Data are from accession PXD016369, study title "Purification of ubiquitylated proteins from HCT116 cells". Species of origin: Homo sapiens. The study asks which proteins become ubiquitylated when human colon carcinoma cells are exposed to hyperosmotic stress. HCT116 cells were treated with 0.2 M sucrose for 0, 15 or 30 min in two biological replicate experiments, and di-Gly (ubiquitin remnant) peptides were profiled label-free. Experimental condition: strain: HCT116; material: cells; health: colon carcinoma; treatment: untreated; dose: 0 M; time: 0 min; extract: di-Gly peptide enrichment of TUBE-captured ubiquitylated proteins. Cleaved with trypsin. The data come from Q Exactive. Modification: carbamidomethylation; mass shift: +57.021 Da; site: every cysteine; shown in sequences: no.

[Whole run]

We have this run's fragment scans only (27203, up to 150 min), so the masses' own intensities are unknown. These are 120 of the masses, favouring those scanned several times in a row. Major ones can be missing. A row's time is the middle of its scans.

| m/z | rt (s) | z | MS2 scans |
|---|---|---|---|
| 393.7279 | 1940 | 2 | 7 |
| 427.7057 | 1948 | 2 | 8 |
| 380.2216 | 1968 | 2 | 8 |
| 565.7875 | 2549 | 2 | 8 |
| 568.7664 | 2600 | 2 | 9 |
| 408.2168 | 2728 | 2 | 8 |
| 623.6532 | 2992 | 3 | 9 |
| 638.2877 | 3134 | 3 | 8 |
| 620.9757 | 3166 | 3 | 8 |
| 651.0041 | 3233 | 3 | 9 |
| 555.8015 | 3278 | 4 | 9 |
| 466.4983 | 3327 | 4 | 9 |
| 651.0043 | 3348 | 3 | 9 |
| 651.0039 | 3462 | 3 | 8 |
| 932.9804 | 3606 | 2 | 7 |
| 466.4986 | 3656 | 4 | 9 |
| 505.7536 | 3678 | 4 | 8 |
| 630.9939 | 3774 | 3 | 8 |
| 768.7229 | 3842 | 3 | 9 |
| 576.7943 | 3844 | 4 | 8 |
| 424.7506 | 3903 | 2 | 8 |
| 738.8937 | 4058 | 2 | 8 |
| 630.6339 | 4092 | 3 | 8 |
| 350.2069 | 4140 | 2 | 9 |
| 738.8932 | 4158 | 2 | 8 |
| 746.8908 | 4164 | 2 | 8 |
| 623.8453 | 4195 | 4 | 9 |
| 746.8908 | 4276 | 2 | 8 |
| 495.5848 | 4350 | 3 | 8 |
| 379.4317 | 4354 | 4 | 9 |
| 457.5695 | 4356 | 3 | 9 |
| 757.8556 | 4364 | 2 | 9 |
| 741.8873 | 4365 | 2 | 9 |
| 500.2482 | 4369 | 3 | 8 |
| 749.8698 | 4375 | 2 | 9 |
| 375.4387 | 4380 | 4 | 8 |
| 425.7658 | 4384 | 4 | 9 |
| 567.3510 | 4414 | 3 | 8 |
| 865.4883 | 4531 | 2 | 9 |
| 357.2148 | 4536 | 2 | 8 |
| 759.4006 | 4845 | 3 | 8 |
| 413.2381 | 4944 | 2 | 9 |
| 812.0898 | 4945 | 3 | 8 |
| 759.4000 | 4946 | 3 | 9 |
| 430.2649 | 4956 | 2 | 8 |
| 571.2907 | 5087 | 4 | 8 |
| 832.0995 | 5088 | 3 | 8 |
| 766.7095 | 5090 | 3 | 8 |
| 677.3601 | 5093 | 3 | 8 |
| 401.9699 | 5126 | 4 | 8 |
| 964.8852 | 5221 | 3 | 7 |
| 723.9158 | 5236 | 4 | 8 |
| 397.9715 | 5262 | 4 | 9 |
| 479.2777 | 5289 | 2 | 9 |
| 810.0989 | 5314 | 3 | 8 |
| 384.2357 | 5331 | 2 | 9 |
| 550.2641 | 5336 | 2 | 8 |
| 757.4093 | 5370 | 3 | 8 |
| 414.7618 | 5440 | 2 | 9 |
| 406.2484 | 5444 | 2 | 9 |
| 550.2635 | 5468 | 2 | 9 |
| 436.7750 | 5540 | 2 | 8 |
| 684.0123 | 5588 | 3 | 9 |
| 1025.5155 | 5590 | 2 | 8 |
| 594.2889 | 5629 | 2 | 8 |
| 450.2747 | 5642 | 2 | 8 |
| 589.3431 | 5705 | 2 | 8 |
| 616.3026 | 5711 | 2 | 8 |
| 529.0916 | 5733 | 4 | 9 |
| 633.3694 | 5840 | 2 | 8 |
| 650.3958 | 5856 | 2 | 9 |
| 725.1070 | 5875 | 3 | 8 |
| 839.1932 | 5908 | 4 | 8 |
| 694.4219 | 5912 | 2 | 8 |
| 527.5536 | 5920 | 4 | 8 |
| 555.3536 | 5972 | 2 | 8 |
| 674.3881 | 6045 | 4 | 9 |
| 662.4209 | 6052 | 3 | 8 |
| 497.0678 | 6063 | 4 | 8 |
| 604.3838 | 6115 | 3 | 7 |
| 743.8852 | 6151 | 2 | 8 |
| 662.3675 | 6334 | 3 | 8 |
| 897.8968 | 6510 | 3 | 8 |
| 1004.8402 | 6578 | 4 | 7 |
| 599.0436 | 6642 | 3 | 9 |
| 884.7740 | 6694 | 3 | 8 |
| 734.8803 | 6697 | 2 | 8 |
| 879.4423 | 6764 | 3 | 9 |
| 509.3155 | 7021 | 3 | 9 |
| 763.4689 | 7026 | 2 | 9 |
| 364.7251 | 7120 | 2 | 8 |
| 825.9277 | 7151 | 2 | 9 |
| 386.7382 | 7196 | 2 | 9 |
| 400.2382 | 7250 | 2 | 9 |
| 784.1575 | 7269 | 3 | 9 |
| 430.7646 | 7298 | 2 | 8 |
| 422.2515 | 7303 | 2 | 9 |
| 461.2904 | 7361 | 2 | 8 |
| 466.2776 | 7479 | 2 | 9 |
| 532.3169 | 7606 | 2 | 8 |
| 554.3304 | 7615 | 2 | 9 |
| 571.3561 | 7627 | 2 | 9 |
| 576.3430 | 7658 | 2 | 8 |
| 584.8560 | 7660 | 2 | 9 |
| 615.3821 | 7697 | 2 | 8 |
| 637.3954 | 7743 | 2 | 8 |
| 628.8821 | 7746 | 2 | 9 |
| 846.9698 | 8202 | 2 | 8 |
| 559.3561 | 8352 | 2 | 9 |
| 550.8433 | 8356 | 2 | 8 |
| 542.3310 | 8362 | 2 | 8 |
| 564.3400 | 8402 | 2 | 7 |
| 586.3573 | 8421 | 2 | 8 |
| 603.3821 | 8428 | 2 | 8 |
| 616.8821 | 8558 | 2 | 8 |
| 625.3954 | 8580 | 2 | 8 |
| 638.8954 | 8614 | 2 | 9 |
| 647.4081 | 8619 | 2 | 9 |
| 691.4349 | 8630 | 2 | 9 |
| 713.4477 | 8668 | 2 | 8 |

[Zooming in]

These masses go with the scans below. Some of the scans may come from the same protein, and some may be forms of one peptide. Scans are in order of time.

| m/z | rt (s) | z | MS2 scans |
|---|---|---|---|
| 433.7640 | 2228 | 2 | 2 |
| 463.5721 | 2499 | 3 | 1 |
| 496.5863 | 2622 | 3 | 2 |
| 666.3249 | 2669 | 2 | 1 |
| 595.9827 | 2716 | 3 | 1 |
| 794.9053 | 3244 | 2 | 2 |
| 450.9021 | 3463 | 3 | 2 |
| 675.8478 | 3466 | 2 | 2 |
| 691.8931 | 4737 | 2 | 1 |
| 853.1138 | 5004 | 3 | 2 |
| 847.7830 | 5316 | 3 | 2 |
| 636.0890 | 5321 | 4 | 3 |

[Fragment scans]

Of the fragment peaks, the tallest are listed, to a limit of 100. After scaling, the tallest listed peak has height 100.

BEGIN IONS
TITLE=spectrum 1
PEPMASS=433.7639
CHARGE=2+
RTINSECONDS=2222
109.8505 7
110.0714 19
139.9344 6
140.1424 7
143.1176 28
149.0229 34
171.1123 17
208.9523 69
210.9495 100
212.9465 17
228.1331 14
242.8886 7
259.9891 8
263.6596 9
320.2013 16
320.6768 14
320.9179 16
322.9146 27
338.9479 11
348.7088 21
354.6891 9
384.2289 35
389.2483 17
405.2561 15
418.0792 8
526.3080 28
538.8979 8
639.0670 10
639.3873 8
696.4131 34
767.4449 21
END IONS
Assignment: VAGIHKK[GG], 85% / VAGIHK[GG]K, 10%
The fragments leave the site open.
From: Large ribosomal subunit protein eL13 (RPL13, P26373)
Fragment ions (best match): 110.0714 imm. H, 143.1176 a2, 171.1123 b2, 228.1331 b3, 320.2013 y4++, 348.7088 y5++, 384.2289 y6++, 389.2483 y2, 526.3080 y3, 639.3873 y4, 696.4131 y5, 767.4449 y6

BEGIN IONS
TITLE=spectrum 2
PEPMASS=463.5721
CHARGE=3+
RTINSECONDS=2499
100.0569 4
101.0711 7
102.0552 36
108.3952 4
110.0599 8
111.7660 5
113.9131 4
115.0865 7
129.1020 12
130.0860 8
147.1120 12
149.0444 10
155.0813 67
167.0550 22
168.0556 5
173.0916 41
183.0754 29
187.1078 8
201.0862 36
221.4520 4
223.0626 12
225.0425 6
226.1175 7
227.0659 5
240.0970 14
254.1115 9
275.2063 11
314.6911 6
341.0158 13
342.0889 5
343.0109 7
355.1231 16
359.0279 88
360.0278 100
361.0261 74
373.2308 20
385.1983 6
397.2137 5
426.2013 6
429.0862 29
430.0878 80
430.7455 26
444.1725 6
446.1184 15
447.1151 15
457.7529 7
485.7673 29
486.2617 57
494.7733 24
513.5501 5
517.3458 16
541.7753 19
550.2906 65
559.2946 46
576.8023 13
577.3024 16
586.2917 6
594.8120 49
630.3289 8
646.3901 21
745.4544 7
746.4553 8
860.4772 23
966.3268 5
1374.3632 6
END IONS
Assignment: EAAEQDVEK[GG]KK, 90% / EAAEQDVEKK[GG]K, 5%
The fragments leave the site open.
From: Large ribosomal subunit protein eL13 (RPL13, P26373)
Fragment ions (best match): 101.0711 imm. Q, 102.0552 a1, 129.1020 y1-H2O, 130.0860 y1-NH3, 147.1120 y1, 173.0916 a2, 183.0754 b2-H2O, 201.0862 b2, 254.1115 b3-H2O, 275.2063 y2, 314.6911 y4-H2O++, 373.2308 y5++, 430.7455 y6++, 444.1725 AEQD internal, 485.7673 y7-H2O++, 486.2617 y7-NH3++, 494.7733 y7++, 517.3458 y3, 550.2906 y8-H2O++, 559.2946 y8++, 586.2917 y9-NH3++, 594.8120 y9++, 630.3289 y10++, 646.3901 y4, 745.4544 y5, 860.4772 y6

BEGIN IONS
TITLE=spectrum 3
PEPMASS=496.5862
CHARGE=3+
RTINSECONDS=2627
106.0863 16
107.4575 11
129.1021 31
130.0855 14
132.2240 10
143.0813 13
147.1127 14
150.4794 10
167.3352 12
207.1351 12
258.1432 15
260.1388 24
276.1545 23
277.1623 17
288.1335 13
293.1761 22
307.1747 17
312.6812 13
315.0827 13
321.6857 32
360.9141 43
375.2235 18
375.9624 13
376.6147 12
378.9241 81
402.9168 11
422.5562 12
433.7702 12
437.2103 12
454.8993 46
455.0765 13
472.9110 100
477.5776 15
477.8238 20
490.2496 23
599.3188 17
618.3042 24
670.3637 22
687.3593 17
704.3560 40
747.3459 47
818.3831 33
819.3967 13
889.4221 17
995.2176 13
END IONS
Assignment: RAK[GG]EAAEQDVEK, 99%
From: Large ribosomal subunit protein eL13 (RPL13, P26373)
Fragment ions: 129.1021 y1-H2O, 130.0855 y1-NH3, 147.1127 y1, 258.1432 y2-H2O, 276.1545 y2, 375.2235 y3, 490.2496 y4, 599.3188 b4, 618.3042 y5, 670.3637 b5, 747.3459 y6, 818.3831 y7, 889.4221 y8

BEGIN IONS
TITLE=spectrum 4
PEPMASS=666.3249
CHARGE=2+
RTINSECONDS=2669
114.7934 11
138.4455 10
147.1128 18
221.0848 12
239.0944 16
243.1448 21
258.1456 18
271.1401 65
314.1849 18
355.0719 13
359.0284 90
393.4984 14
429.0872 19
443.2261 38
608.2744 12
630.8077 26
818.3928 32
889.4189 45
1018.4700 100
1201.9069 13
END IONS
Relative to scan 3, this peptide measures about 156.10 Da lighter. The peaks in common include that scan's y1, y7 and y8. Moved by the same mass: that scan's b4 to 443.2261 (b3 here).
Assignment: AK[GG]EAAEQDVEK, 99%
From: Large ribosomal subunit protein eL13 (RPL13, P26373)
Fragment ions: 147.1128 y1, 258.1456 y2-H2O, 314.1849 b2, 443.2261 b3, 630.8077 y10++, 818.3928 y7, 889.4189 y8, 1018.4700 y9

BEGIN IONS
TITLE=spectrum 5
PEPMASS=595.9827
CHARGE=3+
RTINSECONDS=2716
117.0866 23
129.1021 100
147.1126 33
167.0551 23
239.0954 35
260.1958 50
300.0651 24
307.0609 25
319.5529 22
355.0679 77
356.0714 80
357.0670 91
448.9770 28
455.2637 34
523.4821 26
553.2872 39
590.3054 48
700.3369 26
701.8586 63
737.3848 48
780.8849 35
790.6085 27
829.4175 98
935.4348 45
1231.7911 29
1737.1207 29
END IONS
Assignment: KPSAPKK[GG]GDSSAEELK, 50% / KPSAPK[GG]KGDSSAEELK, 40%
The fragments leave the site open.
From: Large ribosomal subunit protein eL13 (RPL13, P26373)
Fragment ions (best match): 129.1021 y1-H2O, 147.1126 y1, 260.1958 y2, 590.3054 precursor-NH3+++, 701.8586 y12++, 737.3848 y13++, 780.8849 y14++, 829.4175 y15++, 935.4348 y9

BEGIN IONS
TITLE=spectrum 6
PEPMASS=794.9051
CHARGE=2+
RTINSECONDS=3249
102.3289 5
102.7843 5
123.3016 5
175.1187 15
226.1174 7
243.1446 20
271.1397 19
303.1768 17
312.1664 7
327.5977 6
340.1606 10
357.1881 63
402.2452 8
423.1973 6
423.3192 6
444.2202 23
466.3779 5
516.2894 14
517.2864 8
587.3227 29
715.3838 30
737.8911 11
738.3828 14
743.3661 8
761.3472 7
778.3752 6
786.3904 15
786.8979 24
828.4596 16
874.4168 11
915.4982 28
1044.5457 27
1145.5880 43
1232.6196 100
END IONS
Assignment: NK[GG]STESLQANVQR, 99%
From: Large ribosomal subunit protein eL13 (RPL13, P26373)
Fragment ions: 175.1187 y1, 303.1768 y2, 340.1606 b2-NH3, 357.1881 b2, 402.2452 y3, 444.2202 b3, 516.2894 y4, 587.3227 y5, 715.3838 y6, 737.8911 y12++, 761.3472 b6, 786.3904 precursor-NH3++, 786.8979 precursor-NH3++ iso1, 828.4596 y7, 874.4168 b7, 915.4982 y8, 1044.5457 y9, 1145.5880 y10, 1232.6196 y11

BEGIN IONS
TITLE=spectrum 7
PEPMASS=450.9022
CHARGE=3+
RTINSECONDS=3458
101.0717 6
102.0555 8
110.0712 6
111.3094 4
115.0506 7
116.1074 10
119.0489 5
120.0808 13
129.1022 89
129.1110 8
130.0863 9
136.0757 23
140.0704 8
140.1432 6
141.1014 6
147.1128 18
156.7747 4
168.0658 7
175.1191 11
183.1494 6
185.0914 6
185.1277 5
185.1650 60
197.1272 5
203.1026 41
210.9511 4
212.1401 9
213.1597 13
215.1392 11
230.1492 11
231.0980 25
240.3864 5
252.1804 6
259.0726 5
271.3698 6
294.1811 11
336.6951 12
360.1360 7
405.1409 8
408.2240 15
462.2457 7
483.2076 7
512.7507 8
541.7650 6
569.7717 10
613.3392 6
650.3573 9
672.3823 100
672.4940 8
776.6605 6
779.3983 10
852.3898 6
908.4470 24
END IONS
Assignment: VITEEEK[GG]NFK, 99%
From: Large ribosomal subunit protein eL13 (RPL13, P26373)
Fragment ions: 102.0555 imm. E, 120.0808 imm. F, 129.1022 y1-H2O, 130.0863 y1-NH3, 147.1128 y1, 185.1650 a2, 213.1597 b2, 294.1811 y2, 408.2240 y3, 569.7717 y8++, 650.3573 y4, 779.3983 y5, 908.4470 y6

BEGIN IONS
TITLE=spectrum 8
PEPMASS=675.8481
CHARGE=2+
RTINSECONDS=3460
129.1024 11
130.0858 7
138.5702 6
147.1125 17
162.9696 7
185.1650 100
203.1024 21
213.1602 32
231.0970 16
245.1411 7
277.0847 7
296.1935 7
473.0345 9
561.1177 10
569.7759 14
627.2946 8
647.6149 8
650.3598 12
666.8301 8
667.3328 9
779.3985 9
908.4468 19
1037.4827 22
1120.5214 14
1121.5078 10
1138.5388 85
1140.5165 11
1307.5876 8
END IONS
Same neutral mass as scan 7, in a different charge state and at about the same time. Recurring here: that scan's b2, y1, y4, y5, y6 and y8++.
Assignment: VITEEEK[GG]NFK, 99%
From: Large ribosomal subunit protein eL13 (RPL13, P26373)
Fragment ions: 129.1024 y1-H2O, 130.0858 y1-NH3, 147.1125 y1, 185.1650 a2, 203.1024 TE-CO internal, 213.1602 b2, 231.0970 TE internal, 296.1935 b3-H2O, 569.7759 y8++, 650.3598 y4, 666.8301 precursor-H2O++, 667.3328 precursor-NH3++, 779.3985 y5, 908.4468 y6, 1037.4827 y7, 1120.5214 y8-H2O, 1121.5078 y8-NH3, 1138.5388 y8

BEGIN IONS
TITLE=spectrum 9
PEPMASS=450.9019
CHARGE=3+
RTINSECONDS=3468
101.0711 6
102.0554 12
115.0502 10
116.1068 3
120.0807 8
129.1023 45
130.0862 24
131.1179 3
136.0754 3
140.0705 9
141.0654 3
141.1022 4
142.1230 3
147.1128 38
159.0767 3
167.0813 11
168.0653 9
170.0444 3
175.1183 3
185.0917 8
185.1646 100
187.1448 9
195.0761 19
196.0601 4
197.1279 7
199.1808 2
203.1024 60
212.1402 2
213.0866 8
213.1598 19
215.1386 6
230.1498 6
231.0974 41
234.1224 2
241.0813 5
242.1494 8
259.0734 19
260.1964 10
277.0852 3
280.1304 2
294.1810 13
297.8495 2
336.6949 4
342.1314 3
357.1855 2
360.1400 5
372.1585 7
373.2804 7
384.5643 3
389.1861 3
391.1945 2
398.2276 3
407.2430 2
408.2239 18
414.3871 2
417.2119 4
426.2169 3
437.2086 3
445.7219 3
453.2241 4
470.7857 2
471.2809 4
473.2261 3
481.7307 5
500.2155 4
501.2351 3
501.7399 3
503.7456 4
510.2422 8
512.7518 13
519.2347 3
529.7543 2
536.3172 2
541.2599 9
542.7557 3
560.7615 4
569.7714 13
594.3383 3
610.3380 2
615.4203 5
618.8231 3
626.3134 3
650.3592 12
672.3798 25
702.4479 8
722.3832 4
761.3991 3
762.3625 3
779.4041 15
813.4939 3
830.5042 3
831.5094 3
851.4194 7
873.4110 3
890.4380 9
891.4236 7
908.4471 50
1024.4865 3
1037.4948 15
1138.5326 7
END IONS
Same precursor as scan 7 and at about the same time. Recurring here: scan 7's b2, y1, y2, y3, y4, y5, y6 and y8++.
Assignment: VITEEEK[GG]NFK, 99%
From: Large ribosomal subunit protein eL13 (RPL13, P26373)
Fragment ions: 102.0554 imm. E, 120.0807 imm. F, 129.1023 y1-H2O, 130.0862 y1-NH3, 147.1128 y1, 185.1646 a2, 187.1448 IT-CO internal, 197.1279 IT-H2O internal, 203.1024 TE-CO internal, 213.0866 TE-H2O internal, 213.1598 b2, 215.1386 IT internal, 231.0974 TE internal, 294.1810 y2, 342.1314 TEE-H2O internal, 357.1855 K[GG]N internal, 360.1400 TEE internal, 391.1945 y3-NH3, 408.2239 y3, 445.7219 y6-H2O++, 473.2261 ITEE internal, 510.2422 y7-H2O++, 560.7615 y8-H2O++, 569.7714 y8++, 626.3134 y9++, 650.3592 y4, 761.3991 y5-H2O, 779.4041 y5, 890.4380 y6-H2O, 891.4236 y6-NH3, 908.4471 y6, 1037.4948 y7, 1138.5326 y8

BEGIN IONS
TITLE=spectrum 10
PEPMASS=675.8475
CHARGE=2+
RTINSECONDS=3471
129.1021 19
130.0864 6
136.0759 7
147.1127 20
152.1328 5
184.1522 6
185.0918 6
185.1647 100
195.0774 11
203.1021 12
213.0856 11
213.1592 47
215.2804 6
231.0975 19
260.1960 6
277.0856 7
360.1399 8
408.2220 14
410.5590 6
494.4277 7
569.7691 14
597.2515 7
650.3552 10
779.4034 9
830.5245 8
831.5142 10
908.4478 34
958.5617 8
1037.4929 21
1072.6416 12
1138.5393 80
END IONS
Same precursor as scan 8 and at about the same time. Shared peaks include scan 8's b2, y1, y4, y5, y6, y7, y8 and y8++.
Assignment: VITEEEK[GG]NFK, 99%
From: Large ribosomal subunit protein eL13 (RPL13, P26373)
Fragment ions: 129.1021 y1-H2O, 130.0864 y1-NH3, 147.1127 y1, 185.1647 a2, 203.1021 TE-CO internal, 213.0856 TE-H2O internal, 213.1592 b2, 231.0975 TE internal, 360.1399 TEE internal, 408.2220 y3, 569.7691 y8++, 650.3552 y4, 779.4034 y5, 908.4478 y6, 1037.4929 y7, 1138.5393 y8

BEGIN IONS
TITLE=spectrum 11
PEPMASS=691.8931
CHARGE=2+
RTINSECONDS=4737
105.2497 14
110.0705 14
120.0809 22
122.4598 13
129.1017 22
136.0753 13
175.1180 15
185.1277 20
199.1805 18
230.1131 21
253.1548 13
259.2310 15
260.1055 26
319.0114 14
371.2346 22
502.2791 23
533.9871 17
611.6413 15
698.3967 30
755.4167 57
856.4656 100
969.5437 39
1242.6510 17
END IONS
Assignment: LATQLTGPVMPVR, 99%
From: Large ribosomal subunit protein eL13 (RPL13, P26373)
Fragment ions: 175.1180 y1, 185.1277 b2, 230.1131 TQ internal, 371.2346 y3, 502.2791 y4, 698.3967 y6, 755.4167 y7, 856.4656 y8, 969.5437 y9

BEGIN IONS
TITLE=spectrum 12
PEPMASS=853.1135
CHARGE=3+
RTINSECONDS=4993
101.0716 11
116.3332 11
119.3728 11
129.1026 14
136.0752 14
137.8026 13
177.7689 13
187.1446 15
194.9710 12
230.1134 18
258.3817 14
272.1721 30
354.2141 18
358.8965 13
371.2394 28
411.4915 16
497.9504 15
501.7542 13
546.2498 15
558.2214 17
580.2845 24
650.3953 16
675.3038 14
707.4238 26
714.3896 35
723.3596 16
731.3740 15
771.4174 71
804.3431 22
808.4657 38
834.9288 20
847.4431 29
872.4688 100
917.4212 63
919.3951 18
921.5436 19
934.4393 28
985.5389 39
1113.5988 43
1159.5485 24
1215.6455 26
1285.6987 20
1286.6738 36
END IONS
Assignment: KGDSSAEELK[GG]LATQLTGPVM[Oxidation]PVR, 99%
From: Large ribosomal subunit protein eL13 (RPL13, P26373)
Fragment ions: 101.0716 imm. Q, 230.1134 TQ internal, 354.2141 y3-NH3, 371.2394 y3, 546.2498 b6, 580.2845 b10++, 650.3953 y6-CH4SO, 675.3038 b7, 707.4238 y7-CH4SO, 714.3896 y6, 771.4174 y7, 804.3431 b8, 808.4657 y8-CH4SO, 834.9288 b15-NH3++, 847.4431 precursor-NH3+++, 872.4688 y8, 917.4212 b9, 985.5389 y9, 1113.5988 y10, 1159.5485 b10, 1285.6987 y12

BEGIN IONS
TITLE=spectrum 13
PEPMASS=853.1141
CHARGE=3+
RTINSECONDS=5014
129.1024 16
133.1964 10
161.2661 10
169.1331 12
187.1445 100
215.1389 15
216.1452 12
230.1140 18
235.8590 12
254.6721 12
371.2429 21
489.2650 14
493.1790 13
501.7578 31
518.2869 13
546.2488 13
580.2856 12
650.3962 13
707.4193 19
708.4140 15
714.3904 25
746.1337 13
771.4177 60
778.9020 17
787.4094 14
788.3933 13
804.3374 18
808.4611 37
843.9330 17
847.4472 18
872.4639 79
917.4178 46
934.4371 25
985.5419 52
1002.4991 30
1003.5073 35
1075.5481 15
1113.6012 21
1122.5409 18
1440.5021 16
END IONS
Same precursor as scan 12 and at about the same time. Shared peaks include that scan's b9, b10++, y3, y6, y7, y8, y9 and y10.
Assignment: KGDSSAEELK[GG]LATQLTGPVM[Oxidation]PVR, 90%
From: Large ribosomal subunit protein eL13 (RPL13, P26373)
Fragment ions: 371.2429 y3, 546.2488 b6, 580.2856 b10++, 650.3962 y6-CH4SO, 707.4193 y7-CH4SO, 714.3904 y6, 771.4177 y7, 804.3374 b8, 808.4611 y8-CH4SO, 847.4472 precursor-NH3+++, 872.4639 y8, 917.4178 b9, 985.5419 y9, 1113.6012 y10

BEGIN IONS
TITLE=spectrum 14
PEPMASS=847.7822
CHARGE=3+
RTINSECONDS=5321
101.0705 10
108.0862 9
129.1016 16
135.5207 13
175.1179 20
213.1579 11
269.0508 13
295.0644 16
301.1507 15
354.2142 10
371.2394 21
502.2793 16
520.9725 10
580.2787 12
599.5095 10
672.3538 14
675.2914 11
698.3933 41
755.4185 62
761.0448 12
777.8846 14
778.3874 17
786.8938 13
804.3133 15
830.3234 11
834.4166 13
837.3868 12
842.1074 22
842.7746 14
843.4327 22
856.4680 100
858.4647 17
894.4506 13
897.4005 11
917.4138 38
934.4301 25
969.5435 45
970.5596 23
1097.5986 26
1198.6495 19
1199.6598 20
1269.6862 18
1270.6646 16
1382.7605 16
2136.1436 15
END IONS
Against scan 12, the neutral mass is about 15.99 Da lighter. Recurring here: scan 12's b7, b9, b10++ and y3. Shifted by that mass: that scan's y6 to 698.3933, y7 to 755.4185, y8 to 856.4680, y9 to 969.5435, y10 to 1097.5986.
Assignment: KGDSSAEELK[GG]LATQLTGPVMPVR, 99%
From: Large ribosomal subunit protein eL13 (RPL13, P26373)
Fragment ions: 101.0705 imm. Q, 175.1179 y1, 301.1507 b3, 354.2142 y3-NH3, 371.2394 y3, 502.2793 y4, 580.2787 b10++, 675.2914 b7, 698.3933 y6, 755.4185 y7, 777.8846 b14-H2O++, 778.3874 b14-NH3++, 786.8938 b14++, 834.4166 b15-H2O++, 842.1074 precursor-NH3+++, 843.4327 b15++, 856.4680 y8, 917.4138 b9, 969.5435 y9, 1097.5986 y10, 1198.6495 y11, 1199.6598 y11 iso1, 1269.6862 y12, 1382.7605 y13, 2136.1436 y19-H2O

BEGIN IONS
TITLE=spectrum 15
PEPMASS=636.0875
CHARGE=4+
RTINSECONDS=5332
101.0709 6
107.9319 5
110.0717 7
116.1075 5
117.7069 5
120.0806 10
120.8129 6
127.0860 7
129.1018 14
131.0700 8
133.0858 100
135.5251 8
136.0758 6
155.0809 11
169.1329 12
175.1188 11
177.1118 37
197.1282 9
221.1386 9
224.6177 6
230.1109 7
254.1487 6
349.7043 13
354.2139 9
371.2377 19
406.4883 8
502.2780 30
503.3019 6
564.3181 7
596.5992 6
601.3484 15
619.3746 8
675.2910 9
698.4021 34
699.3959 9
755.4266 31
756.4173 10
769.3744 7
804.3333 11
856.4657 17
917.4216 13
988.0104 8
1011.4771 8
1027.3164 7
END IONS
Same neutral mass as scan 14, in a different charge state and at about the same time. Shared peaks include scan 14's b7, b9, y1, y3, y4, y6, y7 and y8.
Assignment: KGDSSAEELK[GG]LATQLTGPVMPVR, 90%
From: Large ribosomal subunit protein eL13 (RPL13, P26373)
Fragment ions: 101.0709 imm. Q, 175.1188 y1, 254.1487 GPV internal, 349.7043 y6++, 354.2139 y3-NH3, 371.2377 y3, 502.2780 y4, 601.3484 y5, 675.2910 b7, 698.4021 y6, 755.4266 y7, 804.3333 b8, 856.4657 y8, 917.4216 b9

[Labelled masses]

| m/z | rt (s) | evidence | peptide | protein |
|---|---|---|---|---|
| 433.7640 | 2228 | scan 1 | VAGIHKK[GG] (site uncertain) | RPL13 |
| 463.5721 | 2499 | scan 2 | EAAEQDVEK[GG]KK (site uncertain) | RPL13 |
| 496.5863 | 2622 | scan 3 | RAK[GG]EAAEQDVEK | RPL13 |
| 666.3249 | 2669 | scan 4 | AK[GG]EAAEQDVEK | RPL13 |
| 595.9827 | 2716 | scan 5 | KPSAPKK[GG]GDSSAEELK (site uncertain) | RPL13 |
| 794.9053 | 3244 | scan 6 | NK[GG]STESLQANVQR | RPL13 |
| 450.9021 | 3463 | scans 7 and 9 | VITEEEK[GG]NFK | RPL13 |
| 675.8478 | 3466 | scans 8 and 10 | VITEEEK[GG]NFK | RPL13 |
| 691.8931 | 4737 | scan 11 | LATQLTGPVMPVR | RPL13 |
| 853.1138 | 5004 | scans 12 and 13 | KGDSSAEELK[GG]LATQLTGPVM[Oxidation]PVR | RPL13 |
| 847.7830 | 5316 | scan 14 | KGDSSAEELK[GG]LATQLTGPVMPVR | RPL13 |
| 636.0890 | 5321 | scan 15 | KGDSSAEELK[GG]LATQLTGPVMPVR | RPL13 |

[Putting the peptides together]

- Scans 1, 2, 3, 4, 5, 6, 7, 8, 9, 10, 11, 12, 13, 14 and 15: 9 peptides of Large ribosomal subunit protein eL13 (RPL13, P26373). These scans cover residues 83-89, 104-116, 130-158, 168-177 and 198-211 of its 211 residues.